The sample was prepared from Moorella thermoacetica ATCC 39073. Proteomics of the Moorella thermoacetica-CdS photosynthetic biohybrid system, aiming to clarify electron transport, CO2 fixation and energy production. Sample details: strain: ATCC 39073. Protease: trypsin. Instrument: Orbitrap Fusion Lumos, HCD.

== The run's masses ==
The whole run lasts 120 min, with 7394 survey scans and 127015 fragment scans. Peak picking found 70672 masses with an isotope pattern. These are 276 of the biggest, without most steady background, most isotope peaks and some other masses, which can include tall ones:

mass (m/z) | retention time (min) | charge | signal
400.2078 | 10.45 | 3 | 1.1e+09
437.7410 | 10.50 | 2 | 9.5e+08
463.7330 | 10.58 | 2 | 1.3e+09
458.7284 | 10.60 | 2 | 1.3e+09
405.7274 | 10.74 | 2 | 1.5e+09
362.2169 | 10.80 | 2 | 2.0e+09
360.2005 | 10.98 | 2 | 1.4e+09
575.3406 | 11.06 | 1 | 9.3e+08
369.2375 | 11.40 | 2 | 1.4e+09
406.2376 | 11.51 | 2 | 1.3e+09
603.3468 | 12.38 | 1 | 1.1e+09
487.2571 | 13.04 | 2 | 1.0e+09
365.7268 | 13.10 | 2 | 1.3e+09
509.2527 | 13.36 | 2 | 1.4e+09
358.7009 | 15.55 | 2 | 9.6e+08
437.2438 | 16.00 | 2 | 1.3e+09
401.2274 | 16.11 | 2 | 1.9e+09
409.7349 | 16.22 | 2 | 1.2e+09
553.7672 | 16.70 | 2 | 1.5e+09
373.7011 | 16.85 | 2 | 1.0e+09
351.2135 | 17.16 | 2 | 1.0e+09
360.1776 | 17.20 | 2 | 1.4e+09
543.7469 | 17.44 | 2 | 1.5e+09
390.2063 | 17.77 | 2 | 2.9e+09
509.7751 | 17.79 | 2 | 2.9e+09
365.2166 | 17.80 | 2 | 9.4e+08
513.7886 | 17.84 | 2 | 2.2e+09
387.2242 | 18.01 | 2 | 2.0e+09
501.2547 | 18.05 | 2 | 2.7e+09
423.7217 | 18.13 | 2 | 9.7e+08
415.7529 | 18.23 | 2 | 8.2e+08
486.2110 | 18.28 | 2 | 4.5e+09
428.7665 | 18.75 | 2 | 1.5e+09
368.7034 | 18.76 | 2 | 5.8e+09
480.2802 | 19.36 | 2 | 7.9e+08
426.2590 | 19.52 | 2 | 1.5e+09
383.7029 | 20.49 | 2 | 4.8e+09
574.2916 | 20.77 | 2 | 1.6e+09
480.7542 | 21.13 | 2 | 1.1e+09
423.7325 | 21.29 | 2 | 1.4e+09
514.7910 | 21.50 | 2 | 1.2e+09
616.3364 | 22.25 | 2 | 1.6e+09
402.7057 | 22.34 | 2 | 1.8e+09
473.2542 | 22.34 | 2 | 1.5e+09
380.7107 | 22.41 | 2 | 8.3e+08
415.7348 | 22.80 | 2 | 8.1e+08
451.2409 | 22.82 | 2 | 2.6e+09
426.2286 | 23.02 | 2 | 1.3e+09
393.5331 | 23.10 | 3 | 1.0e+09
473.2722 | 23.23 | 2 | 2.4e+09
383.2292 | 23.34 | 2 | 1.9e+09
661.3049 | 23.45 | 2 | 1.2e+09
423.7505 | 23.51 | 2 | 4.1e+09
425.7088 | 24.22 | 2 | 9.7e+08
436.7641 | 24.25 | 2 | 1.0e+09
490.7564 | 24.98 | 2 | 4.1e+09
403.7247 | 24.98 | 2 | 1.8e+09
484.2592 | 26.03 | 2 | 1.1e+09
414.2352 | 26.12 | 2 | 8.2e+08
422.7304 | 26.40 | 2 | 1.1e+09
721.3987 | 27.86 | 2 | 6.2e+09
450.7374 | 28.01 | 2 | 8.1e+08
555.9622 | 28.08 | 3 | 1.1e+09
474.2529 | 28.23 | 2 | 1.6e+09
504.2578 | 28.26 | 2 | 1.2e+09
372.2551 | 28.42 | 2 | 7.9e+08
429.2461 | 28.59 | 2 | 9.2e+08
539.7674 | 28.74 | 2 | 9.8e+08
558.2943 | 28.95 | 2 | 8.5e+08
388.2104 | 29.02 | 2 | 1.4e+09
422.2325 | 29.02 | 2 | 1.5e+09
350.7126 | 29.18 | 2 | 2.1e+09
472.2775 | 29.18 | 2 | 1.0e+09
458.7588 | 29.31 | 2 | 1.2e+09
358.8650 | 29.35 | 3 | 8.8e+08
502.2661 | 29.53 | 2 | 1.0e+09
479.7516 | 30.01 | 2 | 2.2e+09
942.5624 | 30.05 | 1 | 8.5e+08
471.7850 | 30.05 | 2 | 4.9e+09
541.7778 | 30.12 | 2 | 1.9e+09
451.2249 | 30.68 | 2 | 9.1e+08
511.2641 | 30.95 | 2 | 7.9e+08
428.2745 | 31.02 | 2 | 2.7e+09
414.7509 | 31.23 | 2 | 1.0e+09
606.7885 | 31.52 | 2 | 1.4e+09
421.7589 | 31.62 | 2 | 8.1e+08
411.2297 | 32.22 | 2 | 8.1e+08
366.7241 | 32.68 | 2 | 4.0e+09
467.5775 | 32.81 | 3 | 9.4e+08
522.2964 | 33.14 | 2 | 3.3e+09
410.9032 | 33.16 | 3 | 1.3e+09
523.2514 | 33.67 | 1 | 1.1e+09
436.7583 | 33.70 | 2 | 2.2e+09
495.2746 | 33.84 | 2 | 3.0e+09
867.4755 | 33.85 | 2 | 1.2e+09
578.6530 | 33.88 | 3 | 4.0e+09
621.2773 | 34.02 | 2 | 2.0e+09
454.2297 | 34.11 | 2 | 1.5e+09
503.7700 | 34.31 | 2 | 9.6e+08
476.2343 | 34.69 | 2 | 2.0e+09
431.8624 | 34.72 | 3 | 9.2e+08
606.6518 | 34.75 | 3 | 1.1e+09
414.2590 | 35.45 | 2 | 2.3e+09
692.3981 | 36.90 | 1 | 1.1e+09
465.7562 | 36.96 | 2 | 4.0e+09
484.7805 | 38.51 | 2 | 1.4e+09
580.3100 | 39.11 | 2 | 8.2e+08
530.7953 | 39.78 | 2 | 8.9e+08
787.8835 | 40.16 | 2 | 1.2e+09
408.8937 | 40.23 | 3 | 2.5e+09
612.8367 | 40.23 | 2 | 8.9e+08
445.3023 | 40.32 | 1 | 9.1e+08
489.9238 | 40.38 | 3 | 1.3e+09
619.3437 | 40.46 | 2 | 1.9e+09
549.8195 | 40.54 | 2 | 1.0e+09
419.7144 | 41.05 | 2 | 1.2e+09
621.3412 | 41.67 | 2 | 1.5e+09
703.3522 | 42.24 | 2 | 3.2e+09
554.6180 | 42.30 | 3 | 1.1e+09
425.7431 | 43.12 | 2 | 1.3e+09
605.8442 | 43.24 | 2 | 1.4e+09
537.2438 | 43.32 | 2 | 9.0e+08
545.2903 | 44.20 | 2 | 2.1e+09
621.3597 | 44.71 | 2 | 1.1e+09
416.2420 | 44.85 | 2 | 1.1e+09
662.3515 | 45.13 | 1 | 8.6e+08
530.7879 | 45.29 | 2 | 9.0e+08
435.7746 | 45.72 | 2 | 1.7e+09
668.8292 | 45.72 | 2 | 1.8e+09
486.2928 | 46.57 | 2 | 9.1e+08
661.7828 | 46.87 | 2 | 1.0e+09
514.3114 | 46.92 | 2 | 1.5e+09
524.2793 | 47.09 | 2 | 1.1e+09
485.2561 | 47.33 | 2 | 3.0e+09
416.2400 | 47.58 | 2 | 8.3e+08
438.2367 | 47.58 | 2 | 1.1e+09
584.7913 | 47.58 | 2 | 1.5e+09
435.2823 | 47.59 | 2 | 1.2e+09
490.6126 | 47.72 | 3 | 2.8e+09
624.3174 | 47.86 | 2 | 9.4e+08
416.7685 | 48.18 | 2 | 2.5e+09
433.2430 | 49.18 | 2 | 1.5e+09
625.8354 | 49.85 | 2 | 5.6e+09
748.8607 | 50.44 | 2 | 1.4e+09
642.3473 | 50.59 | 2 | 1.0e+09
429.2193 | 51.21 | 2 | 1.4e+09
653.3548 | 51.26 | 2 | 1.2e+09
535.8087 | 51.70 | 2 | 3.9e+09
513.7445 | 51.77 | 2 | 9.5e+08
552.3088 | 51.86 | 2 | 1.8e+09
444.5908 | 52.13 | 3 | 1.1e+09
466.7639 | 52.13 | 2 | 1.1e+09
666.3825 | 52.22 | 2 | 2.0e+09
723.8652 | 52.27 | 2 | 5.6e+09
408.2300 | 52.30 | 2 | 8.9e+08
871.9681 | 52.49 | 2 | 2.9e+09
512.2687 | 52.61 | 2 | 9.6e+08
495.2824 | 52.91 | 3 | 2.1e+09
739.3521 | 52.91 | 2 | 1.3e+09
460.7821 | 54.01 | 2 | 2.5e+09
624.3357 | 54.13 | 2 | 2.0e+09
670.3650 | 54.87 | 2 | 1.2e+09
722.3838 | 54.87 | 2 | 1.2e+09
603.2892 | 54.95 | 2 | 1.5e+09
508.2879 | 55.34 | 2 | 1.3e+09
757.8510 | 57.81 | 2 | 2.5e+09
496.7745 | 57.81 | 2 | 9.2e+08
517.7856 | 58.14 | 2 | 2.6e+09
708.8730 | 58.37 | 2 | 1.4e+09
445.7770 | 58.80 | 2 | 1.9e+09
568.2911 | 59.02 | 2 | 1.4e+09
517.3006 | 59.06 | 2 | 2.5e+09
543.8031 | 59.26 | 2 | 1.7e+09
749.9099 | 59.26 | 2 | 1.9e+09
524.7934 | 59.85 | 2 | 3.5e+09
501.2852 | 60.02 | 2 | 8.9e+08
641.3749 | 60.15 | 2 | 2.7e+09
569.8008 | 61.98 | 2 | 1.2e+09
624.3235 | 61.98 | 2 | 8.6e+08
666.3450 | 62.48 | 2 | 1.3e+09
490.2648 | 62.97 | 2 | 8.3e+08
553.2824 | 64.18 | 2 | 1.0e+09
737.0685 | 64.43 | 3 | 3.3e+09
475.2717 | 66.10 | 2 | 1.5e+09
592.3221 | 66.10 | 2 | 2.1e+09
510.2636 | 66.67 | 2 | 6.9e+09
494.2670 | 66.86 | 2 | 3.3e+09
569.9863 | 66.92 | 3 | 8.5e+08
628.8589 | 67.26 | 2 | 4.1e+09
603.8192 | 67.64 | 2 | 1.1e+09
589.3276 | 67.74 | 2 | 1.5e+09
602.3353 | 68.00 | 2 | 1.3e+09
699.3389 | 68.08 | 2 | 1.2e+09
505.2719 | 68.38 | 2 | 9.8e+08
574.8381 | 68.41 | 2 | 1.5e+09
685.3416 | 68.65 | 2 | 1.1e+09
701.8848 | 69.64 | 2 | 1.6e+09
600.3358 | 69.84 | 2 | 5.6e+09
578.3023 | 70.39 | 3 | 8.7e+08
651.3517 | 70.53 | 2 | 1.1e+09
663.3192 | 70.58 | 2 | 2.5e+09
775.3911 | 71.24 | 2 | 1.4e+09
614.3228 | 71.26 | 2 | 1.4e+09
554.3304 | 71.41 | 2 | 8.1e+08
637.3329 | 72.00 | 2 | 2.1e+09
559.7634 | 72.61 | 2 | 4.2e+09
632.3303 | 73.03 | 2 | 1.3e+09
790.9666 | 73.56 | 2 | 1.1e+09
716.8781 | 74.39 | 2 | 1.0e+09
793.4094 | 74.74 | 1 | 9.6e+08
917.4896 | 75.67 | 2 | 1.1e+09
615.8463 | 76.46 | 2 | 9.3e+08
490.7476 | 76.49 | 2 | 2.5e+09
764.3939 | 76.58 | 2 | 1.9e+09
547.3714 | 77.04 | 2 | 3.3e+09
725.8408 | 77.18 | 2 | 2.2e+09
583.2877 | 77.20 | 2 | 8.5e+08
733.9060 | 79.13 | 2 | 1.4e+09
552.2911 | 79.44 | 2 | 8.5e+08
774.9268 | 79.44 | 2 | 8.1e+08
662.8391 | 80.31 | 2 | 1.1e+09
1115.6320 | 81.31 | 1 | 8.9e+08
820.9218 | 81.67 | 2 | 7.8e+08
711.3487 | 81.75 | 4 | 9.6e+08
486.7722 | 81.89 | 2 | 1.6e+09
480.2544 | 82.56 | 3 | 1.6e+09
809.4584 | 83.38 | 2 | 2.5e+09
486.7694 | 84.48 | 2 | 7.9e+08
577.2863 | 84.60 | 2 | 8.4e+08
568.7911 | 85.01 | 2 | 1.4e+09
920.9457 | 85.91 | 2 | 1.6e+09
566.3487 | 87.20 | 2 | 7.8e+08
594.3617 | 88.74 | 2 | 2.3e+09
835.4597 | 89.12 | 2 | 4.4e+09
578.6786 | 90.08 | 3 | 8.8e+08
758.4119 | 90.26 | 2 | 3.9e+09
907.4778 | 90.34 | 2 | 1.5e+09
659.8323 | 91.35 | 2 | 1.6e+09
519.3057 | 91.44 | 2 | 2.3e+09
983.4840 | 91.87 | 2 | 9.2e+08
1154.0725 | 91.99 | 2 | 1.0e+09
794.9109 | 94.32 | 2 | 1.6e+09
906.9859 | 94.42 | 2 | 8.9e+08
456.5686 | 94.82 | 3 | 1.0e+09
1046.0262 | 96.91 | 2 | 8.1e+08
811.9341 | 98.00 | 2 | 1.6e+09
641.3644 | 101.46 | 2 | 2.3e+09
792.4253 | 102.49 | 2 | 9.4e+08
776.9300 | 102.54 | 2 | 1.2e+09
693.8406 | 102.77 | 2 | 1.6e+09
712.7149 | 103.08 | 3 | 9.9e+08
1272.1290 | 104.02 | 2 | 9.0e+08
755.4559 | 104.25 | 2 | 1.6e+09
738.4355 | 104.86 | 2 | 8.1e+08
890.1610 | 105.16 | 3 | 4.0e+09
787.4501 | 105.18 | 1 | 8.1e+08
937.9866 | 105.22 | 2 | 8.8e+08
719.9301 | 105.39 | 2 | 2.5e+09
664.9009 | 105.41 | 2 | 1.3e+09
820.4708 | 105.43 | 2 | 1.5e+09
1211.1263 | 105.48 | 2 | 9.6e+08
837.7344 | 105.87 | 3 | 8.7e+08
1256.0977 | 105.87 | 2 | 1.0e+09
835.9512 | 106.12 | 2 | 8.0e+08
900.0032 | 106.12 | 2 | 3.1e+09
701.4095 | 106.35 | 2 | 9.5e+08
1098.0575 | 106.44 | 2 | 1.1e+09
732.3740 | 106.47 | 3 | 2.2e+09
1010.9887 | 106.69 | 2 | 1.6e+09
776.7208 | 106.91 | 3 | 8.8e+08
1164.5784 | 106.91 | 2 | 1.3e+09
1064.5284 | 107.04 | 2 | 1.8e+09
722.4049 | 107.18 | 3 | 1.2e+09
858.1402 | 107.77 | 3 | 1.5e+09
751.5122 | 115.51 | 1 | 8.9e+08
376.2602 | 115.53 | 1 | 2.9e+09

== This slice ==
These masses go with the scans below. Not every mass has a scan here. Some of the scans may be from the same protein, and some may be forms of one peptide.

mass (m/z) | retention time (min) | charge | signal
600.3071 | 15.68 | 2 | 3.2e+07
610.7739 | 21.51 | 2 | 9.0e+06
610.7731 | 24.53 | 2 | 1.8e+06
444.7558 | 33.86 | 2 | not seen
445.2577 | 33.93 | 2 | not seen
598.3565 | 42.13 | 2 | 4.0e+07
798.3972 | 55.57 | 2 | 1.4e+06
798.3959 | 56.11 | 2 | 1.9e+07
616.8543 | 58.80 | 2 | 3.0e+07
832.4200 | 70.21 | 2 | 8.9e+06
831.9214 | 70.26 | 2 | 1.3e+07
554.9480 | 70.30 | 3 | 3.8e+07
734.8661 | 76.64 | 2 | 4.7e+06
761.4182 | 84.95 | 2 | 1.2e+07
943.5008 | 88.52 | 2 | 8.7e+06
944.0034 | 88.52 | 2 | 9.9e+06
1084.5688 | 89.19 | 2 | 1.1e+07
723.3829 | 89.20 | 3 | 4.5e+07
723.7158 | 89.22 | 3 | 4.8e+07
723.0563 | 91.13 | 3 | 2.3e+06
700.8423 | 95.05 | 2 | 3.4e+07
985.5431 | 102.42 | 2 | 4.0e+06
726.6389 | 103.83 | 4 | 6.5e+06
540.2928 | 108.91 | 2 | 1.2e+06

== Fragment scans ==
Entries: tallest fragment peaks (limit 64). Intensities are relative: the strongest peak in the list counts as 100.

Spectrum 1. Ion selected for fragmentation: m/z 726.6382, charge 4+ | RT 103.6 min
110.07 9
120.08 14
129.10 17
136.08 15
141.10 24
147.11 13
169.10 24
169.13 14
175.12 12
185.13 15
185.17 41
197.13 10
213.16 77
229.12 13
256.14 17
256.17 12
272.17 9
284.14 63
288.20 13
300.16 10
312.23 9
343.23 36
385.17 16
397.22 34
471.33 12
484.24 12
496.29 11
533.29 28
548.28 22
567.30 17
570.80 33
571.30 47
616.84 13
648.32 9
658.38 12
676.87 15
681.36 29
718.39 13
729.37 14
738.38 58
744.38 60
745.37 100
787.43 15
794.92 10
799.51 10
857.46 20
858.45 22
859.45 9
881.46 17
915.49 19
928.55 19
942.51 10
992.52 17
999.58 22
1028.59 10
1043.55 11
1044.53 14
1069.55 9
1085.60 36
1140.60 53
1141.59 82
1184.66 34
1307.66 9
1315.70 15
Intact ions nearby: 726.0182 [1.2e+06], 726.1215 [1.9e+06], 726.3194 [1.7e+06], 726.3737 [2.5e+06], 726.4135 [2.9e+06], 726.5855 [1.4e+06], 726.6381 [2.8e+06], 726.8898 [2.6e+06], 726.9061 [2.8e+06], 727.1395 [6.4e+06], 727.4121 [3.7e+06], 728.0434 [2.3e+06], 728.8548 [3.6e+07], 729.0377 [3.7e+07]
Peak assignments: 129.10 y1-H2O, 141.10 a2, 147.11 y1, 169.10 b2, 300.16 GEI internal, 343.23 y3, 385.17 b4, 471.33 y4, 484.24 b5, 567.30 b11²⁺, 616.84 b12²⁺, 681.36 b13²⁺, 729.37 b14-H2O²⁺, 738.38 b14²⁺, 794.92 b15²⁺, 799.51 y7, 928.55 y8, 942.51 y17²⁺, 999.58 y9, 1184.66 y11, 1315.70 y12
Sequence: PATDVPRPGEIVENIMGQAENTLKPVK - 99%

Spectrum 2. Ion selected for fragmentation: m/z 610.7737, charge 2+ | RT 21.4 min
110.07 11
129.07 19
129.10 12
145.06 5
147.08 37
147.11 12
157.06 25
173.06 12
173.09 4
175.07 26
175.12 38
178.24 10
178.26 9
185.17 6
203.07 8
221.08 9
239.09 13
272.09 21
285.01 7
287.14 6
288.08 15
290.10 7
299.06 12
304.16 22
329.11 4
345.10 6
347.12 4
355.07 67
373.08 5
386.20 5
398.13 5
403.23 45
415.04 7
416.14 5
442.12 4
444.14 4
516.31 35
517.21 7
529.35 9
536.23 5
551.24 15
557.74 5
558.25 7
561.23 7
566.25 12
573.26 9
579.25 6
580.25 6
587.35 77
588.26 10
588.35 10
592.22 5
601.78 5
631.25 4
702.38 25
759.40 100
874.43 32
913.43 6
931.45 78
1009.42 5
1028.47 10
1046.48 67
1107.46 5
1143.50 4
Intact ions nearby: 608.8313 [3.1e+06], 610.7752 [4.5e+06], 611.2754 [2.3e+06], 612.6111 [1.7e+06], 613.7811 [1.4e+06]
Peak assignments: 145.06 DG-CO internal, 147.08 a2, 157.06 b2-H2O, 173.06 DG internal, 175.07 b2, 175.12 y1, 203.07 SD internal, 272.09 b3-H2O, 287.14 y2-NH3, 288.08 DGD internal, 290.10 b3, 304.16 y2, 329.11 b4-H2O, 345.10 DGDG internal, 347.12 b4, 386.20 y3-NH3, 403.23 y3, 444.14 b5-H2O, 516.31 y4, 558.25 y11-H2O²⁺, 587.35 y5, 702.38 y6, 759.40 y7, 874.43 y8, 913.43 y9-H2O, 931.45 y9, 1028.47 y10-H2O, 1046.48 y10
Sequence: SSDGDGDAIVER - 99%

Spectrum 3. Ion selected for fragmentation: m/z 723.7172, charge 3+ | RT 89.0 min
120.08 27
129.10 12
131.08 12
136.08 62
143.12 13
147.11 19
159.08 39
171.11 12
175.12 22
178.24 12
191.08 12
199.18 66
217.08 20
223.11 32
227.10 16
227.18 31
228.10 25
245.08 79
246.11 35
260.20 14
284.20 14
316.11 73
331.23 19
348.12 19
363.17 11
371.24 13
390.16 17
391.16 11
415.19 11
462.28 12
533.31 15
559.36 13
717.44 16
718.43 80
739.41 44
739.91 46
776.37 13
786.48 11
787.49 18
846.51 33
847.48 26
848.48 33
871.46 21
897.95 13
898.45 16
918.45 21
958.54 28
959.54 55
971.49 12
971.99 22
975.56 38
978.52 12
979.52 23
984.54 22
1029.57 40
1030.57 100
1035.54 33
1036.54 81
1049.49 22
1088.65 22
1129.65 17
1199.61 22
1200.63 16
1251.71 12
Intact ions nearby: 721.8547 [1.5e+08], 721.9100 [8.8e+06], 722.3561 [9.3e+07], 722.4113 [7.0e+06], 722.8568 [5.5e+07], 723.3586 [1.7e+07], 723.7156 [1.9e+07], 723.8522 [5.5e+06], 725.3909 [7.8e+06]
Peak assignments: 120.08 F immonium, 136.08 Y immonium, 175.12 y1, 199.18 a2, 227.18 b2, 284.20 GIL internal, 390.16 PEY internal, 718.43 y6, 739.41 y12²⁺, 739.91 y12²⁺ isotope, 846.51 y7, 897.95 y15²⁺, 898.45 y15²⁺ isotope, 958.54 y8-NH3, 959.54 y8-NH3 isotope, 971.49 y16²⁺, 971.99 y16²⁺ isotope, 975.56 y8, 1088.65 y9, 1251.71 y10
Sequence: LLFSDDPEYIEKPGILYR picked at isotope +1 - 99%

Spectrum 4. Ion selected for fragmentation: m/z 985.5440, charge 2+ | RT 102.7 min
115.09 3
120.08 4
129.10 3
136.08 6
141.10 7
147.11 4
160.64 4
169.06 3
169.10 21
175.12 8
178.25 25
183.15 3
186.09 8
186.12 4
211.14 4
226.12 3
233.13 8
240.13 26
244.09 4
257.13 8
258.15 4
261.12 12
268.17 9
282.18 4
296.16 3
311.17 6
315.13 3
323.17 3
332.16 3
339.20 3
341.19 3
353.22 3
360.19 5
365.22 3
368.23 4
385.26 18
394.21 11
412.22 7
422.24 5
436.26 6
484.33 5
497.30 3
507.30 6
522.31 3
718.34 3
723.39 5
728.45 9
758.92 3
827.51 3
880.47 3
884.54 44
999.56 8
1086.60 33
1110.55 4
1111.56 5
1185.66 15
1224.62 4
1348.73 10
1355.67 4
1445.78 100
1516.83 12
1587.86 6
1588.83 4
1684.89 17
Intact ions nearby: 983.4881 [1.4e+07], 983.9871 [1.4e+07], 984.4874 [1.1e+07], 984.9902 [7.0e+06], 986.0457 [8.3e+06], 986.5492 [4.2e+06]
Peak assignments: 136.08 Y immonium, 141.10 PA-CO internal, 169.10 PA internal, 175.12 y1, 183.15 LP-CO internal, 211.14 LP internal, 233.13 PY-CO internal, 240.13 PAA internal, 261.12 PY internal, 268.17 b3-H2O, 282.18 LPA internal, 332.16 APY internal, 353.22 LPAA internal, 360.19 PYV internal, 365.22 b4-H2O, 368.23 y3-NH3, 385.26 y3, 436.26 b5-H2O, 484.33 y4, 507.30 b6-H2O, 723.39 y13²⁺, 728.45 y6, 758.92 y14²⁺, 827.51 y7, 884.54 y8, 999.56 y9, 1086.60 y10, 1185.66 y11, 1224.62 b13-H2O, 1348.73 y12, 1445.78 y13, 1516.83 y14, 1587.86 y15, 1684.89 y16
Sequence: ATLPAAPYVSDGVLMVPLR - 99%

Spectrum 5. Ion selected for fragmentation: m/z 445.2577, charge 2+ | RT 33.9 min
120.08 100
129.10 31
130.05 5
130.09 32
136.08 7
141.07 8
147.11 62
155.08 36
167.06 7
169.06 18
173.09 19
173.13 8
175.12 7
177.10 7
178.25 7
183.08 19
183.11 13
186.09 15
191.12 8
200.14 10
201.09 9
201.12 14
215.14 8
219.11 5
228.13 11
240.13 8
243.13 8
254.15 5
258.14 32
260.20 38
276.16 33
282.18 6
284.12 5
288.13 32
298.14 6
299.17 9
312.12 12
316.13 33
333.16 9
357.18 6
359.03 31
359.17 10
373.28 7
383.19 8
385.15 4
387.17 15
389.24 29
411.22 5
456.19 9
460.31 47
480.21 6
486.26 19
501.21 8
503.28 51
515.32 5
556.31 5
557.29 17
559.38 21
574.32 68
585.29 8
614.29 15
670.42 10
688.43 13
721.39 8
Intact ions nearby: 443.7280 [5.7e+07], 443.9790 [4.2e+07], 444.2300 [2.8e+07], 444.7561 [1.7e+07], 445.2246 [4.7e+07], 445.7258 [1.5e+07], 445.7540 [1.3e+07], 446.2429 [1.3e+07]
Peak assignments: 129.10 y1-H2O, 130.09 y1-NH3, 147.11 y1, 173.09 a2, 183.08 b2-H2O, 201.09 b2, 260.20 y2, 312.12 b3-H2O, 373.28 y3, 460.31 y4, 559.38 y5, 670.42 y6-H2O, 688.43 y6
Sequence: EAEVSILK picked at isotope +1 - 99%

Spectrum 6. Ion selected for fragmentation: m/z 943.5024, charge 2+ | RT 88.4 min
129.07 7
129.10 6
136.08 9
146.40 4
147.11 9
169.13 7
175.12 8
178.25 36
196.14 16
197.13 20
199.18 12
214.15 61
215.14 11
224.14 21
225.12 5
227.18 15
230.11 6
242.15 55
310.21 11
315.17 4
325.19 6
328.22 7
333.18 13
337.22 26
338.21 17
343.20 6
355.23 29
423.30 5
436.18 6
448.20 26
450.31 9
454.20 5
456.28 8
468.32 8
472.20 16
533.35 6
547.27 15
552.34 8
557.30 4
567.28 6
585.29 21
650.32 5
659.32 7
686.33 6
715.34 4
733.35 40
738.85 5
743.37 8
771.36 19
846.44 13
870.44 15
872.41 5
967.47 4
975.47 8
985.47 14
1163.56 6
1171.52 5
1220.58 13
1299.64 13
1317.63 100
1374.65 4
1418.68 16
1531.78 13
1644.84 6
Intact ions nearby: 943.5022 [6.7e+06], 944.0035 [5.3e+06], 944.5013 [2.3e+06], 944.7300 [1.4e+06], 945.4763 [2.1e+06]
Peak assignments: 129.10 y1-H2O, 147.11 y1, 197.13 LT-H2O internal, 199.18 II-CO internal, 214.15 a2, 215.14 LT internal, 224.14 b2-H2O, 225.12 b2-NH3, 227.18 II internal, 242.15 b2, 310.21 ILT-H2O internal, 315.17 y3-H2O, 328.22 ILT internal, 333.18 y3, 337.22 b3-H2O, 338.21 b3-NH3, 355.23 b3, 448.20 y4, 450.31 b4-H2O, 468.32 b4, 472.20 PGSTE internal, 547.27 y5, 552.34 b5-NH3, 585.29 PGSTEI internal, 650.32 y12-H2O²⁺, 659.32 y12²⁺, 715.34 y6-H2O, 733.35 y6, 846.44 y7, 975.47 y8, 1163.56 y10, 1220.58 y11, 1299.64 y12-H2O, 1317.63 y12, 1418.68 y13, 1531.78 y14, 1644.84 y15
Sequence: QIILTPGSTEIWVDGEK - 99%

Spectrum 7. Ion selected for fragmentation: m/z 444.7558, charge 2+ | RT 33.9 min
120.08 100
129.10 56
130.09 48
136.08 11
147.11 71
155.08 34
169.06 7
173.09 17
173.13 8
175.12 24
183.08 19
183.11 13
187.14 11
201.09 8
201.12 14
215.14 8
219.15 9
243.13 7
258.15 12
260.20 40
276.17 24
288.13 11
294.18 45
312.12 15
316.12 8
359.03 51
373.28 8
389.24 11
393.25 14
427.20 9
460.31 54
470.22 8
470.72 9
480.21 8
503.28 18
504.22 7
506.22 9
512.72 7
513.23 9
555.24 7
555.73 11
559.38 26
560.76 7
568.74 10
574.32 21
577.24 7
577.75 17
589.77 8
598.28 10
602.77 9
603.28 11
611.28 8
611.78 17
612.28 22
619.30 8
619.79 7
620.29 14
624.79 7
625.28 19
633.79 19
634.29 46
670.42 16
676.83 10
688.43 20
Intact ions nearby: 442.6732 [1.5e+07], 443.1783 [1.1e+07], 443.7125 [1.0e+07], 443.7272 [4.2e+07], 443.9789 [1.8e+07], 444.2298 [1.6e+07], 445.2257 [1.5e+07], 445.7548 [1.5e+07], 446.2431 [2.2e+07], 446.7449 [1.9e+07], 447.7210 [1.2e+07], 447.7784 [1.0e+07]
Peak assignments: 129.10 y1-H2O, 130.09 y1-NH3, 147.11 y1, 173.09 a2, 183.08 b2-H2O, 201.09 b2, 260.20 y2, 312.12 b3-H2O, 373.28 y3, 460.31 y4, 559.38 y5, 670.42 y6-H2O, 688.43 y6
Sequence: EAEVSILK - 99%

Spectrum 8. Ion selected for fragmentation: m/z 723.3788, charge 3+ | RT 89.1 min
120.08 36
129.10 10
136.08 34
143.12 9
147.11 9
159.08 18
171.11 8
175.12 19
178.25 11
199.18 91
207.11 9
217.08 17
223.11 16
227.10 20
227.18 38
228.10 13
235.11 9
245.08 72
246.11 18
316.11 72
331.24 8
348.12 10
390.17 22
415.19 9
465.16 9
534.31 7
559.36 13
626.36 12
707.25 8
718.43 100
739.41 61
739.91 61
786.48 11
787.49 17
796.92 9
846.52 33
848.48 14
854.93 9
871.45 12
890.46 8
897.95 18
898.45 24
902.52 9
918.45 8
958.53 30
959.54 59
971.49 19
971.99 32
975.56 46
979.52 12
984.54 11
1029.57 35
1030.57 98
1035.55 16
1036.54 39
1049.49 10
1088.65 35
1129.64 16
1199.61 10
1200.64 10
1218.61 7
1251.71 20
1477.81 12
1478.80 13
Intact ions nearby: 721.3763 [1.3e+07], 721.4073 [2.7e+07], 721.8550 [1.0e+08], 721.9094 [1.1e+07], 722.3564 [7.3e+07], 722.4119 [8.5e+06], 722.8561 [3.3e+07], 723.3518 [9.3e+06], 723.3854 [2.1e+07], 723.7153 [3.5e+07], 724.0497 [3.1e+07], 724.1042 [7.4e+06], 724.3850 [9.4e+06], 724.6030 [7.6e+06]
Peak assignments: 120.08 F immonium, 136.08 Y immonium, 175.12 y1, 199.18 a2, 227.18 b2, 390.17 PEY internal, 465.16 FSDD internal, 626.36 y10²⁺, 718.43 y6, 739.41 y12²⁺, 739.91 y12²⁺ isotope, 796.92 y13²⁺, 846.52 y7, 897.95 y15²⁺, 898.45 y15²⁺ isotope, 958.53 y8-NH3, 971.49 y16²⁺, 971.99 y16²⁺ isotope, 975.56 y8, 1088.65 y9, 1251.71 y10, 1477.81 y12, 1478.80 y12 isotope
Sequence: LLFSDDPEYIEKPGILYR - 99%

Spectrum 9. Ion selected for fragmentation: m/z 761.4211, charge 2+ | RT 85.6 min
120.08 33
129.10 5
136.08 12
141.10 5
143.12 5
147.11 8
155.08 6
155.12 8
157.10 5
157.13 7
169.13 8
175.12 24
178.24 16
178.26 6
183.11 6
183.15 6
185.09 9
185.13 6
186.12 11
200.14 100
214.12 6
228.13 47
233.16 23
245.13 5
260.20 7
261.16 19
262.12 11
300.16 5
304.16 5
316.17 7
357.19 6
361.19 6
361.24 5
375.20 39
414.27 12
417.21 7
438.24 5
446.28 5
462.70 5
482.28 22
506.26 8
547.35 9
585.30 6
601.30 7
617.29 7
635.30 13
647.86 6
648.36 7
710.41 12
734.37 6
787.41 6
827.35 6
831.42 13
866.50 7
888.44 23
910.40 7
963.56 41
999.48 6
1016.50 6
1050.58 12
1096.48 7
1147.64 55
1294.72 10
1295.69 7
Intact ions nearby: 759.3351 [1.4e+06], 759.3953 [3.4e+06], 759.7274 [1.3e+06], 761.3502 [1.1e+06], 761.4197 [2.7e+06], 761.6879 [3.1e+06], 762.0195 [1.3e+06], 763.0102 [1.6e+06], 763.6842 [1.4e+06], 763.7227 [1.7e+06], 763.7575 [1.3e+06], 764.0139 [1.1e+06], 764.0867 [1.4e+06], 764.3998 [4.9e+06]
Peak assignments: 120.08 F immonium, 129.10 y1-H2O, 136.08 Y immonium, 147.11 y1, 155.08 PG internal, 157.10 GV internal, 185.09 PS internal, 200.14 a2, 228.13 b2, 233.16 IF-CO internal, 245.13 FP internal, 260.20 y2, 261.16 IF internal, 357.19 b3-H2O, 361.24 y3, 375.20 b3, 417.21 PGVY internal, 438.24 PSPGV internal, 482.28 y9²⁺, 547.35 y5, 601.30 PSPGVY internal, 647.86 y12²⁺, 648.36 y12²⁺ isotope, 710.41 y6, 866.50 y8, 963.56 y9, 1050.58 y10, 1147.64 y11, 1294.72 y12
Sequence: NIFPSPGVYSVTLK - 99%

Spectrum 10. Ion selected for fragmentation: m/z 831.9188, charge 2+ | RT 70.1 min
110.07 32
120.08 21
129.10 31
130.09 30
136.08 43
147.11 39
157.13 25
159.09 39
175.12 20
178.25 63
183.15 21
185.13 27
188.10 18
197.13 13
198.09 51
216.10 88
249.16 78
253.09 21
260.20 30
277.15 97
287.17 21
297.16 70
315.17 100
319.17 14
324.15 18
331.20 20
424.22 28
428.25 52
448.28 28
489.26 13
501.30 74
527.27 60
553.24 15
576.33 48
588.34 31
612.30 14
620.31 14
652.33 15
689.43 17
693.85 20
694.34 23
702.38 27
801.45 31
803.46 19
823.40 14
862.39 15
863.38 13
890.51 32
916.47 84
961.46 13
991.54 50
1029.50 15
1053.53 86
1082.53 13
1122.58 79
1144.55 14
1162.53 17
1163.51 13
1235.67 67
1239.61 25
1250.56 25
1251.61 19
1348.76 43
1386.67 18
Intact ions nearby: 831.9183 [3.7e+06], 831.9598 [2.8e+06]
Peak assignments: 110.07 H immonium, 120.08 F immonium, 129.10 y1-H2O, 130.09 y1-NH3, 136.08 Y immonium, 147.11 y1, 159.09 W immonium, 249.16 a2, 253.09 HD internal, 260.20 y2, 277.15 b2, 324.15 WH internal, 424.22 b3, 501.30 y5, 527.27 y10²⁺, 588.34 y6, 620.31 y11²⁺, 693.85 y12²⁺, 694.34 y12²⁺ isotope, 702.38 y7, 801.45 y8, 823.40 precursor-NH3²⁺, 862.39 b6, 916.47 y9, 961.46 b7, 1053.53 y10, 1162.53 b9, 1239.61 y11, 1386.67 y12
Sequence: LYFWHDVNSPGSLK - 99%
Probably mixed in: NTVIIMTSNIGASTIK [z=2] - 216.10 b2, 315.17 b3, 428.25 b4, 448.28 y4, 576.33 y6, 803.46 y8, 991.54 y10, 1122.58 y11, 1235.67 y12, 1348.76 y13

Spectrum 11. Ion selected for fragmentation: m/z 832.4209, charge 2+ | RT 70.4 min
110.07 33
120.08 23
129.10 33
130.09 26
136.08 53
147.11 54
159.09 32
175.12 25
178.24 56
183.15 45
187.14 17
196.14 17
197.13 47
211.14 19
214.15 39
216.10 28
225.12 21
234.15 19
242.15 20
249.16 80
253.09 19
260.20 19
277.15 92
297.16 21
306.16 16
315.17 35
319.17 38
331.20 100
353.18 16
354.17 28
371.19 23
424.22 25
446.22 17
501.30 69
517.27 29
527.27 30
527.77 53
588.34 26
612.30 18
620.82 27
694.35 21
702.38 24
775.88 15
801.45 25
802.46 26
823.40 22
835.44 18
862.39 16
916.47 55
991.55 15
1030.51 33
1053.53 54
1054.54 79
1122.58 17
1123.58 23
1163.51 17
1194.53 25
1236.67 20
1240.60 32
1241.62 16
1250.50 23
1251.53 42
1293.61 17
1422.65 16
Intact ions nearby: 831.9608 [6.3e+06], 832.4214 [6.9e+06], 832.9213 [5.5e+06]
Peak assignments: 110.07 H immonium, 120.08 F immonium, 129.10 y1-H2O, 130.09 y1-NH3, 136.08 Y immonium, 147.11 y1, 159.09 W immonium, 249.16 a2, 260.20 y2, 277.15 b2, 424.22 b3, 501.30 y5, 527.27 y10²⁺, 527.77 y10²⁺ isotope, 702.38 y7, 801.45 y8, 802.46 y8 isotope, 823.40 precursor-NH3²⁺, 862.39 b6, 916.47 y9, 1053.53 y10, 1054.54 y10 isotope
Sequence: LYFWHDVNSPGSLK picked at isotope +1 - 99%

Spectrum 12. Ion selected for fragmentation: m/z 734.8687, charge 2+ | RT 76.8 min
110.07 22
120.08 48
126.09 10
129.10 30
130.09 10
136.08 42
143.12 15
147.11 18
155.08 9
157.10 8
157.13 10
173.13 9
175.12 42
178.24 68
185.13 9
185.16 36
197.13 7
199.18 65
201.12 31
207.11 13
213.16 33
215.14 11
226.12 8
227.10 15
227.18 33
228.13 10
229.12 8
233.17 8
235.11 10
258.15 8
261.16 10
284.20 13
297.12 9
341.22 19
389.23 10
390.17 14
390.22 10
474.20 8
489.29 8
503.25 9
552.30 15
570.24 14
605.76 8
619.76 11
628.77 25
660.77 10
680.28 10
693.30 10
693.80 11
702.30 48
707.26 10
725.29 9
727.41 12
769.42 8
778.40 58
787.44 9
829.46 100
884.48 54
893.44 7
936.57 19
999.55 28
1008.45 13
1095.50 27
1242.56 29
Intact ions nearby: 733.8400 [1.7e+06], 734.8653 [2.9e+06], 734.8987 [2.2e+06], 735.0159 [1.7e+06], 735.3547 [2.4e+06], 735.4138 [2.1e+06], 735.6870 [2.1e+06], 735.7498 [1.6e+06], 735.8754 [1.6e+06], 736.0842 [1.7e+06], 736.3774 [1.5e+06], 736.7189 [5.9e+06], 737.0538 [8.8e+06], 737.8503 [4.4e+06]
Peak assignments: 120.08 F immonium, 129.10 y1-H2O, 130.09 y1-NH3, 136.08 Y immonium, 147.11 y1, 199.18 a2, 227.18 b2, 258.15 y2-H2O, 389.23 y3, 390.17 PEY internal, 503.25 PEYI internal, 552.30 y4, 778.40 y6, 893.44 y7, 1008.45 y8, 1095.50 y9, 1242.56 y10
Sequence: LLFSDDPEYIEK - 99%

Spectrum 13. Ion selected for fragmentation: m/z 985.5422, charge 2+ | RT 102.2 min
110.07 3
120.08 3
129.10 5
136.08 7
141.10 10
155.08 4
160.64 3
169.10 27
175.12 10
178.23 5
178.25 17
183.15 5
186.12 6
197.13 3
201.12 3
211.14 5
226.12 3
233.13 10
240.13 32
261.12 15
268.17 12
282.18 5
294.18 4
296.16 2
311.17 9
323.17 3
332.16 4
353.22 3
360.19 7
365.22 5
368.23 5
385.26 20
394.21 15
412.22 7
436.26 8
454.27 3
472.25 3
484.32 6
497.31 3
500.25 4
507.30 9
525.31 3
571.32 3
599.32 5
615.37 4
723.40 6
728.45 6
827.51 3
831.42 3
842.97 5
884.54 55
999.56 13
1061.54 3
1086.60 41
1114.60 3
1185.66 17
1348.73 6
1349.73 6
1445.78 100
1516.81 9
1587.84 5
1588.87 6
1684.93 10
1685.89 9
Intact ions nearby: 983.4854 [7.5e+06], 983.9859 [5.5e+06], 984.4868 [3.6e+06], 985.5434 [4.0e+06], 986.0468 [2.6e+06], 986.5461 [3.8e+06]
The same precursor as scan 4 and at about the same time. Recurring here: that scan's y10, y11, y12, y13, y13²⁺, y14, y15 and y16.
Peak assignments: 136.08 Y immonium, 141.10 PA-CO internal, 155.08 b2-H2O, 169.10 PA internal, 175.12 y1, 183.15 LP-CO internal, 197.13 VP internal, 211.14 LP internal, 233.13 PY-CO internal, 240.13 PAA internal, 261.12 PY internal, 268.17 b3-H2O, 282.18 LPA internal, 332.16 APY internal, 353.22 LPAA internal, 360.19 PYV internal, 365.22 b4-H2O, 368.23 y3-NH3, 385.26 y3, 436.26 b5-H2O, 454.27 b5, 484.32 y4, 497.31 a6, 507.30 b6-H2O, 525.31 b6, 599.32 PAAPYV internal, 615.37 y5, 723.40 y13²⁺, 728.45 y6, 827.51 y7, 842.97 y16²⁺, 884.54 y8, 999.56 y9, 1086.60 y10, 1185.66 y11, 1348.73 y12, 1349.73 y12 isotope, 1445.78 y13, 1516.81 y14, 1587.84 y15, 1684.93 y16
Sequence: ATLPAAPYVSDGVLMVPLR - 99%

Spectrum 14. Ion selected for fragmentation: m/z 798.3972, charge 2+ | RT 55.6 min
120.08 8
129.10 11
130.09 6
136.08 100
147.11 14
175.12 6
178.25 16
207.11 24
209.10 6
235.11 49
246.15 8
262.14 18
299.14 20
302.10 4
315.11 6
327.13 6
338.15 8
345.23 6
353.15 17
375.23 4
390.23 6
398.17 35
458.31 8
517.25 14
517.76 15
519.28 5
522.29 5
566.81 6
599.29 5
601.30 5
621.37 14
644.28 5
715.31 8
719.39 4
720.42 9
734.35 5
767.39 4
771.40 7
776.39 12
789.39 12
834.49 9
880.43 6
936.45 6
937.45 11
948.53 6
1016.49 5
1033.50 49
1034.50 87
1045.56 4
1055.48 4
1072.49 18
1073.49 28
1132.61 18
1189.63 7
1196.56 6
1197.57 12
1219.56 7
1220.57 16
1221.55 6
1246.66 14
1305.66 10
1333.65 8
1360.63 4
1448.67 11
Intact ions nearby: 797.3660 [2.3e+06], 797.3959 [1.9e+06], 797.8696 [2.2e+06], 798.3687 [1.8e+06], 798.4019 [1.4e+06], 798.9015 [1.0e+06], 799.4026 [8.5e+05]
Peak assignments: 136.08 Y immonium, 175.12 y1, 246.15 y2, 299.14 PSN internal, 345.23 y3, 458.31 y4, 566.81 y10²⁺, 621.37 y5, 789.39 precursor-H2O²⁺, 834.49 y7, 948.53 y8, 1132.61 y10, 1189.63 y11, 1246.66 y12
Sequence: EGYGGPSNNVYLVAR - 99%
Probably mixed in: YAYYPGC(+57.02)SLEATAK [z=2] - 147.11 y1, 235.11 b2, 390.23 y4, 398.17 b3, 519.28 y5, 936.45 y9, 1033.50 y10, 1196.56 y11

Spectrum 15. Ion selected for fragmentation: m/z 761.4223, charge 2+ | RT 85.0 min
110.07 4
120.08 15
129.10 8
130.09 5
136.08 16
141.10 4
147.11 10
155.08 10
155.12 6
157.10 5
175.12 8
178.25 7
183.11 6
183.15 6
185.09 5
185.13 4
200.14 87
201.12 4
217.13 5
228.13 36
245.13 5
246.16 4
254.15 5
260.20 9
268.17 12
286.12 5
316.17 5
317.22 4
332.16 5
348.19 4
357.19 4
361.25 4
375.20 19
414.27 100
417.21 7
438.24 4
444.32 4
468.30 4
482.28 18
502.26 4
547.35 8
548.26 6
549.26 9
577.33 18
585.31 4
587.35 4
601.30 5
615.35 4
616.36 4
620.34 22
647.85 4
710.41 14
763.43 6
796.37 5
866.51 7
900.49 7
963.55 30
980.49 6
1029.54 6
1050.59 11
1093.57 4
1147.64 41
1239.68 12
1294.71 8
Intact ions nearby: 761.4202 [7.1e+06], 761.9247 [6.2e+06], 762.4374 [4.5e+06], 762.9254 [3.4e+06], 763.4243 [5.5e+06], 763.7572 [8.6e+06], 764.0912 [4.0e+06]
Same precursor as scan 9. Shared peaks include that scan's y6, y8, y9, y9²⁺, y10, y11, y12 and y12²⁺.
Peak assignments: 120.08 F immonium, 129.10 y1-H2O, 130.09 y1-NH3, 136.08 Y immonium, 147.11 y1, 155.08 PG internal, 157.10 GV internal, 183.11 VT-H2O internal, 185.09 PS internal, 200.14 a2, 201.12 VT internal, 217.13 FP-CO internal, 228.13 b2, 245.13 FP internal, 254.15 PGV internal, 260.20 y2, 332.16 FPS internal, 357.19 b3-H2O, 361.25 y3, 375.20 b3, 417.21 PGVY internal, 438.24 PSPGV internal, 482.28 y9²⁺, 547.35 y5, 601.30 PSPGVY internal, 647.85 y12²⁺, 710.41 y6, 866.51 y8, 963.55 y9, 1050.59 y10, 1147.64 y11, 1294.71 y12
Sequence: NIFPSPGVYSVTLK - 99%

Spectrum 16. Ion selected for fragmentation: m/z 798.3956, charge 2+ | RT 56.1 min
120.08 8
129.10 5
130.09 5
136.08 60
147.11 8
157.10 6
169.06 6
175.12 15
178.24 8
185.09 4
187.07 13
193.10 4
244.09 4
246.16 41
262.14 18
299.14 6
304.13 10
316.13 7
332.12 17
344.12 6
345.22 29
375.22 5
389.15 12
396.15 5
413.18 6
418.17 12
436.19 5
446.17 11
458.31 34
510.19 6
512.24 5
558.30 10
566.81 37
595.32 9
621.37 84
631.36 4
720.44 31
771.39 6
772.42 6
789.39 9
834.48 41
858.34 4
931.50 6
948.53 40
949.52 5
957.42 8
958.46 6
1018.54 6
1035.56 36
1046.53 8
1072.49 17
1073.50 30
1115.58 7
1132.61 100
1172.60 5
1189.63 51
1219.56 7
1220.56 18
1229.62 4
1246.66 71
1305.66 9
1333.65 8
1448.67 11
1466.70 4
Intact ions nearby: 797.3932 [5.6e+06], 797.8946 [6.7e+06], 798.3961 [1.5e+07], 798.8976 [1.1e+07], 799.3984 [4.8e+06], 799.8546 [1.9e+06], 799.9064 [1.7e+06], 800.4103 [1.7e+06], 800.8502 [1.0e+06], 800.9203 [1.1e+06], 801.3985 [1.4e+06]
The same precursor as scan 14. Recurring here: that scan's y4, y5, y7, y8, y10, y10²⁺, y11 and y12.
Peak assignments: 136.08 Y immonium, 157.10 PS-CO internal, 169.06 b2-H2O, 175.12 y1, 185.09 PS internal, 187.07 b2, 246.16 y2, 299.14 PSN internal, 316.13 SNN internal, 332.12 b3-H2O, 345.22 y3, 389.15 b4-H2O, 413.18 PSNN internal, 446.17 b5-H2O, 458.31 y4, 512.24 PSNNV internal, 558.30 y10-NH3²⁺, 566.81 y10²⁺, 595.32 y11²⁺, 621.37 y5, 720.44 y6, 789.39 precursor-H2O²⁺, 834.48 y7, 858.34 b9-H2O, 931.50 y8-NH3, 948.53 y8, 957.42 b10-H2O, 1018.54 y9-NH3, 1035.56 y9, 1115.58 y10-NH3, 1132.61 y10, 1172.60 y11-NH3, 1189.63 y11, 1229.62 y12-NH3, 1246.66 y12
Sequence: EGYGGPSNNVYLVAR - 99%

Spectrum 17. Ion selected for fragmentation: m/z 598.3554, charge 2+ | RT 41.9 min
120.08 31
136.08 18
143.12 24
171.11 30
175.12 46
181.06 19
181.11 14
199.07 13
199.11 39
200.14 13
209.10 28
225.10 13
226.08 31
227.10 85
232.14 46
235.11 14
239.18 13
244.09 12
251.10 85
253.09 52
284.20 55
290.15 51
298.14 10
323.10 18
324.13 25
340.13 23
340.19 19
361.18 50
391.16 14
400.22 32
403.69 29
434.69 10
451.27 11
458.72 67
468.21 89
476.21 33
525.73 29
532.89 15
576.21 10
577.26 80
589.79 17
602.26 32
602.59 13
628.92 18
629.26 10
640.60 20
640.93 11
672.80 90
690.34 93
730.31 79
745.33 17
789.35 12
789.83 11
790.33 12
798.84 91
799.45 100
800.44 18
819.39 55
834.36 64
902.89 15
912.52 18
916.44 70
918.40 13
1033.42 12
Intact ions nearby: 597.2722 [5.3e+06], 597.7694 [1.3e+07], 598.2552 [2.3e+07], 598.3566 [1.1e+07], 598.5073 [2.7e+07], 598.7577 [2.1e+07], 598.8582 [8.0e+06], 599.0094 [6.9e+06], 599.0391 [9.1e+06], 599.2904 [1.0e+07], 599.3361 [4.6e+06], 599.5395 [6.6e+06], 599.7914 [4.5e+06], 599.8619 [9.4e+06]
Peak assignments: 143.12 a2, 171.11 b2, 284.20 b3, 400.22 y7²⁺, 912.52 y8
Sequence: AVILPAEVQQK - 90%
Probably mixed in: DYPEITADDR [z=2] - 175.12 y1, 290.15 y2, 476.21 y4, 577.26 y5, 690.34 y6, 819.39 y7, 916.44 y8

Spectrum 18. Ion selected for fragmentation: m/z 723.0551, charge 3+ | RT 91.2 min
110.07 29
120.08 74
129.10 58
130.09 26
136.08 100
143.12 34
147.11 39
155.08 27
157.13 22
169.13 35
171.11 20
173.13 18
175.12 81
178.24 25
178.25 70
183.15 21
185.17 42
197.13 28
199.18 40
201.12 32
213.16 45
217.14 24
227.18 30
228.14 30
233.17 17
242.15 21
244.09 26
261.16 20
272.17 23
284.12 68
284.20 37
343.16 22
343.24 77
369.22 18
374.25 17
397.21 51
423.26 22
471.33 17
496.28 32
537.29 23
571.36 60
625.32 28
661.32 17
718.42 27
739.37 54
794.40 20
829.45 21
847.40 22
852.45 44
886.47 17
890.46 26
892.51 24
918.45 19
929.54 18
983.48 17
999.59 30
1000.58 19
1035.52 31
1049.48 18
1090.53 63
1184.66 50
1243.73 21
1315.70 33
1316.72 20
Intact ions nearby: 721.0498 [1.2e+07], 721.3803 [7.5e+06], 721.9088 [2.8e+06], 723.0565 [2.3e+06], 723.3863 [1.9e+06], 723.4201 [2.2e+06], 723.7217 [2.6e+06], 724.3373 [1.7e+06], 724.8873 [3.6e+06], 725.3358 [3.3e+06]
Relative to scan 1, this peptide measures about 736.38 Da lighter. Recurring here: scan 1's y1, y3, y4, y9, y11 and y12.
Peak assignments: 129.10 y1-H2O, 130.09 y1-NH3, 147.11 y1, 155.08 b2, 284.12 b3, 284.20 y5-NH3²⁺, 343.16 VEN internal, 343.24 y3, 369.22 a4, 397.21 b4, 471.33 y4, 496.28 b5, 625.32 b6, 852.45 b8, 983.48 b9, 999.59 y9, 1184.66 y11, 1315.70 y12
Sequence: PGEIVENIMGQAENTLKPVK - 99%

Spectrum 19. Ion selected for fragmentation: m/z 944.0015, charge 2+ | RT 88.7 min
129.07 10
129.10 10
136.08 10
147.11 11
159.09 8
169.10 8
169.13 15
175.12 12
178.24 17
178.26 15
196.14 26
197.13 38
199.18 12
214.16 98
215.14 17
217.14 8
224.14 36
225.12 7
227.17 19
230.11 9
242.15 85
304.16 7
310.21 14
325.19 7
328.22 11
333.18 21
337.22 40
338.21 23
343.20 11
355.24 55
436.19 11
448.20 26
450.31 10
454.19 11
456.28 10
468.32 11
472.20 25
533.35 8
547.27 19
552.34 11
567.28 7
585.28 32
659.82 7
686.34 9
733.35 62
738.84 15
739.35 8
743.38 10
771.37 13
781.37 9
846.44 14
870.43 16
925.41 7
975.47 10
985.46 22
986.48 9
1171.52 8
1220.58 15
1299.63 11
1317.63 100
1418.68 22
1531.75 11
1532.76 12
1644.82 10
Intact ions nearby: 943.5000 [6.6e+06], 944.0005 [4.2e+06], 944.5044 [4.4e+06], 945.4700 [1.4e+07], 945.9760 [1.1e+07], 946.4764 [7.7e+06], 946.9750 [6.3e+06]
Peak assignments: 129.10 y1-H2O, 147.11 y1, 159.09 W immonium, 197.13 LT-H2O internal, 199.18 II-CO internal, 214.16 a2, 215.14 LT internal, 224.14 b2-H2O, 225.12 b2-NH3, 227.17 II internal, 242.15 b2, 310.21 ILT-H2O internal, 328.22 ILT internal, 333.18 y3, 337.22 b3-H2O, 338.21 b3-NH3, 355.24 b3, 448.20 y4, 450.31 b4-H2O, 468.32 b4, 472.20 PGSTE internal, 547.27 y5, 552.34 b5-NH3, 585.28 PGSTEI internal, 733.35 y6, 846.44 y7, 975.47 y8, 1220.58 y11, 1299.63 y12-H2O, 1317.63 y12, 1418.68 y13, 1531.75 y14, 1532.76 y14 isotope
Sequence: QIILTPGSTEIWVDGEK picked at isotope +1 - 99%

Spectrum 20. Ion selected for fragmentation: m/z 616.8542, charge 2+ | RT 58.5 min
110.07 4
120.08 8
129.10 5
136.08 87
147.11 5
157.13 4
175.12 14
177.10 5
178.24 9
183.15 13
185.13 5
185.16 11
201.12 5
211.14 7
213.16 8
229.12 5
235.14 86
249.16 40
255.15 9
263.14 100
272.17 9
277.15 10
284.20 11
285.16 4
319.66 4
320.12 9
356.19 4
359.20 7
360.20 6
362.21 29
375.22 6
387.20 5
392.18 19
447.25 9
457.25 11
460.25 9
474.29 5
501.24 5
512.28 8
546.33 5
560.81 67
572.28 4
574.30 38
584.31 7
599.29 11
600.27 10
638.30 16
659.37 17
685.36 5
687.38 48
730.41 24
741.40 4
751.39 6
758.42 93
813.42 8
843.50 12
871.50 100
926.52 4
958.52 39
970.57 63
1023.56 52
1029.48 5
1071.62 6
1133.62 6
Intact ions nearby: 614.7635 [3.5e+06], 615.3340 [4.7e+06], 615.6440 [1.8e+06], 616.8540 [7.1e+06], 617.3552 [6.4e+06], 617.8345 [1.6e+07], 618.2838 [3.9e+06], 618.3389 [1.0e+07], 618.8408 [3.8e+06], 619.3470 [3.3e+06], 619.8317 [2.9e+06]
Peak assignments: 136.08 Y immonium, 157.13 LA-CO internal, 175.12 y1, 185.13 LA internal, 185.16 VL-CO internal, 213.16 VL internal, 235.14 a2, 255.15 y2-NH3, 263.14 b2, 272.17 y2, 284.20 VLA internal, 359.20 y3, 362.21 b3, 460.25 y4, 546.33 b5, 574.30 y5, 687.38 y6, 758.42 y7, 871.50 y8, 970.57 y9
Sequence: VYVLAINTSPR - 99%
Probably mixed in: YLDLAGQVVEK [z=2] - 147.11 y1, 277.15 b2, 375.22 y3, 392.18 b3, 474.29 y4, 659.37 y6, 730.41 y7, 843.50 y8, 958.52 y9

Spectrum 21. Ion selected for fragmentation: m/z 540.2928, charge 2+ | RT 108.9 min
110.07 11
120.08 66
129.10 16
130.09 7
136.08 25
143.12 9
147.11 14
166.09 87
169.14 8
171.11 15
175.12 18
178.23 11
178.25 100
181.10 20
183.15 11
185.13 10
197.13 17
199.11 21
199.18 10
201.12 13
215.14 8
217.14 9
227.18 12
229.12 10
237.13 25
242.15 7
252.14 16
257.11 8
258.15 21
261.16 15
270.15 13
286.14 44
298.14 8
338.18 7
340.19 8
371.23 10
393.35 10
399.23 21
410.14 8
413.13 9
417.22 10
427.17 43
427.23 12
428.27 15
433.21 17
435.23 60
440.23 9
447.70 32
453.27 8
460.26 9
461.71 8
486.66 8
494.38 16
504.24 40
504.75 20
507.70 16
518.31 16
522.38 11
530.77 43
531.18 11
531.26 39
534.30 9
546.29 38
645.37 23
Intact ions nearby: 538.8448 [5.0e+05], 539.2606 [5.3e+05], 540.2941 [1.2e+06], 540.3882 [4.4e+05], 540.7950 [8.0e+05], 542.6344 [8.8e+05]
Peak assignments: 120.08 F immonium, 166.09 y1, 237.13 y2, 252.14 PTA-H2O internal, 258.15 a3, 270.15 PTA internal, 286.14 b3, 338.18 y3, 371.23 a4, 399.23 b4, 417.22 y4-H2O, 435.23 y4, 534.30 y5, 546.29 b5, 645.37 b6
Sequence: DGLIFVPTAF - 99%

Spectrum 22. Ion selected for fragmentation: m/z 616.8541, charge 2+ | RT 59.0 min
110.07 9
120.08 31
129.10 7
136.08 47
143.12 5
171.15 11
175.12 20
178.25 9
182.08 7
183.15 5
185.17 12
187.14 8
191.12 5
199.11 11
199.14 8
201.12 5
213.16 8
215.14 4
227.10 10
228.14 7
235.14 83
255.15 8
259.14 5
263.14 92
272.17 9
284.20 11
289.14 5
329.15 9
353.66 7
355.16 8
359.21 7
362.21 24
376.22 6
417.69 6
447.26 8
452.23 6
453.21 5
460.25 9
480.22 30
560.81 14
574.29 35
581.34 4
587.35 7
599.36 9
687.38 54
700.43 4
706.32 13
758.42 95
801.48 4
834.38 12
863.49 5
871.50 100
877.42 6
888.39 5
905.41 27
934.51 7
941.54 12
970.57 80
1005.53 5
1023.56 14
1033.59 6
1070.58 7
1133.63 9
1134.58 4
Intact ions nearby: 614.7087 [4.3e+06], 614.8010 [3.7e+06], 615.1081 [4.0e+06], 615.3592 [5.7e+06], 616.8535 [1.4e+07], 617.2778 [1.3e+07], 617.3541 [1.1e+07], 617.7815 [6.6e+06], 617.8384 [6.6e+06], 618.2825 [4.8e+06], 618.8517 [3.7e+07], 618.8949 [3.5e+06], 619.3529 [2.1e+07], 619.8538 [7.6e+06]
Same precursor as scan 20 and at about the same time. Recurring here: that scan's y2, y3, y4, y5, y6, y7, y8 and y9.
Peak assignments: 136.08 Y immonium, 175.12 y1, 185.17 VL-CO internal, 213.16 VL internal, 228.14 IN internal, 235.14 a2, 255.15 y2-NH3, 263.14 b2, 272.17 y2, 284.20 VLA internal, 359.21 y3, 362.21 b3, 376.22 YVL internal, 460.25 y4, 574.29 y5, 687.38 y6, 758.42 y7, 871.50 y8, 970.57 y9, 1133.63 y10
Sequence: VYVLAINTSPR - 99%

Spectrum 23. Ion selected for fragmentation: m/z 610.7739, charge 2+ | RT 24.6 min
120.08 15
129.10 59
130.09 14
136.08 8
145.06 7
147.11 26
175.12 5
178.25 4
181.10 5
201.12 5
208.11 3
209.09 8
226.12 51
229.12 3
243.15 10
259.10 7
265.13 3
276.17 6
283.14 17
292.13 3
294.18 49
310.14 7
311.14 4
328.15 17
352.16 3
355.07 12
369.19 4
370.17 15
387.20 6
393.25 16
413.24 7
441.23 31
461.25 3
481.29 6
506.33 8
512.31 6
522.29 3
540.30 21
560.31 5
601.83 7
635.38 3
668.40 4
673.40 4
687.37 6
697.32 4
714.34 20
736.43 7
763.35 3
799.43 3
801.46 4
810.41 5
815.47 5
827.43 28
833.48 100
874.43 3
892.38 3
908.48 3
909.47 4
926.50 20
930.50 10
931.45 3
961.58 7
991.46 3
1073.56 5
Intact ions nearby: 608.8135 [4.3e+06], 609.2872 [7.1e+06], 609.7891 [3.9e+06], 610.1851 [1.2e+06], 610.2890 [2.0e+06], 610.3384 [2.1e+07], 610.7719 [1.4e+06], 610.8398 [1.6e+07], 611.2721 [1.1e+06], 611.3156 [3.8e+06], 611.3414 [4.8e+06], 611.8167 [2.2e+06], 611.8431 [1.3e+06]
Same precursor as scan 2, but 3 min later. Recurring here: scan 2's y1, y8 and y9.
Peak assignments: 175.12 y1, 874.43 y8, 931.45 y9
Sequence: SSDGDGDAIVER - 90%
Probably mixed in: YQEQIVTNAR [z=2] - 292.13 b2, 461.25 y4, 560.31 y5, 673.40 y6, 801.46 y7, 930.50 y8

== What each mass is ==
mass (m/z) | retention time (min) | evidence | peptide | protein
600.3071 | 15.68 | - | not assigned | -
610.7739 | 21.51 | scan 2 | SSDGDGDAIVER | Copper amine oxidase-like protein (Q2RJ47)
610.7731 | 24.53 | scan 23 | SSDGDGDAIVER | Copper amine oxidase-like protein (Q2RJ47)
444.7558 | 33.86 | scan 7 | EAEVSILK | Copper amine oxidase-like protein (Q2RJ47)
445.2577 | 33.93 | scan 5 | EAEVSILK picked at isotope +1 | Copper amine oxidase-like protein (Q2RJ47)
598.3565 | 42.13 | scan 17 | AVILPAEVQQK | Copper amine oxidase-like protein (Q2RJ47)
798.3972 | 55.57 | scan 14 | EGYGGPSNNVYLVAR | Copper amine oxidase-like protein (Q2RJ47)
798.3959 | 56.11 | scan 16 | EGYGGPSNNVYLVAR | Copper amine oxidase-like protein (Q2RJ47)
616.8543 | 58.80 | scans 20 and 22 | VYVLAINTSPR | Copper amine oxidase-like protein (Q2RJ47)
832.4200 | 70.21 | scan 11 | LYFWHDVNSPGSLK picked at isotope +1 | Copper amine oxidase-like protein (Q2RJ47)
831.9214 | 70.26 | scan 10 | LYFWHDVNSPGSLK | Copper amine oxidase-like protein (Q2RJ47)
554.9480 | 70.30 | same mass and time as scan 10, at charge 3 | LYFWHDVNSPGSLK | Copper amine oxidase-like protein (Q2RJ47)
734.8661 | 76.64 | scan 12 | LLFSDDPEYIEK | Copper amine oxidase-like protein (Q2RJ47)
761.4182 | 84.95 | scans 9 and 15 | NIFPSPGVYSVTLK | Copper amine oxidase-like protein (Q2RJ47)
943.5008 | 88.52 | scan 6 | QIILTPGSTEIWVDGEK | Copper amine oxidase-like protein (Q2RJ47)
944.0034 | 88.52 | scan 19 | QIILTPGSTEIWVDGEK picked at isotope +1 | Copper amine oxidase-like protein (Q2RJ47)
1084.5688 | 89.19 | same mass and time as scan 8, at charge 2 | LLFSDDPEYIEKPGILYR | Copper amine oxidase-like protein (Q2RJ47)
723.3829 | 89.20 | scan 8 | LLFSDDPEYIEKPGILYR | Copper amine oxidase-like protein (Q2RJ47)
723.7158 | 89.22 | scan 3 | LLFSDDPEYIEKPGILYR picked at isotope +1 | Copper amine oxidase-like protein (Q2RJ47)
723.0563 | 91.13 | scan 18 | PGEIVENIMGQAENTLKPVK | Copper amine oxidase-like protein (Q2RJ47)
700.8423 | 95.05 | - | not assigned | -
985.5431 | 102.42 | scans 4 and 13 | ATLPAAPYVSDGVLMVPLR | Copper amine oxidase-like protein (Q2RJ47)
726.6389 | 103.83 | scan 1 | PATDVPRPGEIVENIMGQAENTLKPVK | Copper amine oxidase-like protein (Q2RJ47)
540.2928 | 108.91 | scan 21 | DGLIFVPTAF | Copper amine oxidase-like protein (Q2RJ47)

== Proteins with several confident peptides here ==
- Scans 1, 2, 3, 4, 5, 6, 7, 8, 9, 10, 11, 12, 13, 14, 15, 16, 17, 18, 19, 20, 21, 22 and 23: 14 peptides of Copper amine oxidase-like protein (Moth_1228, Q2RJ47). These scans cover residues 36-71, 118-138, 188-199, 206-219, 241-267, 274-291 and 300-347 of its 559 residues.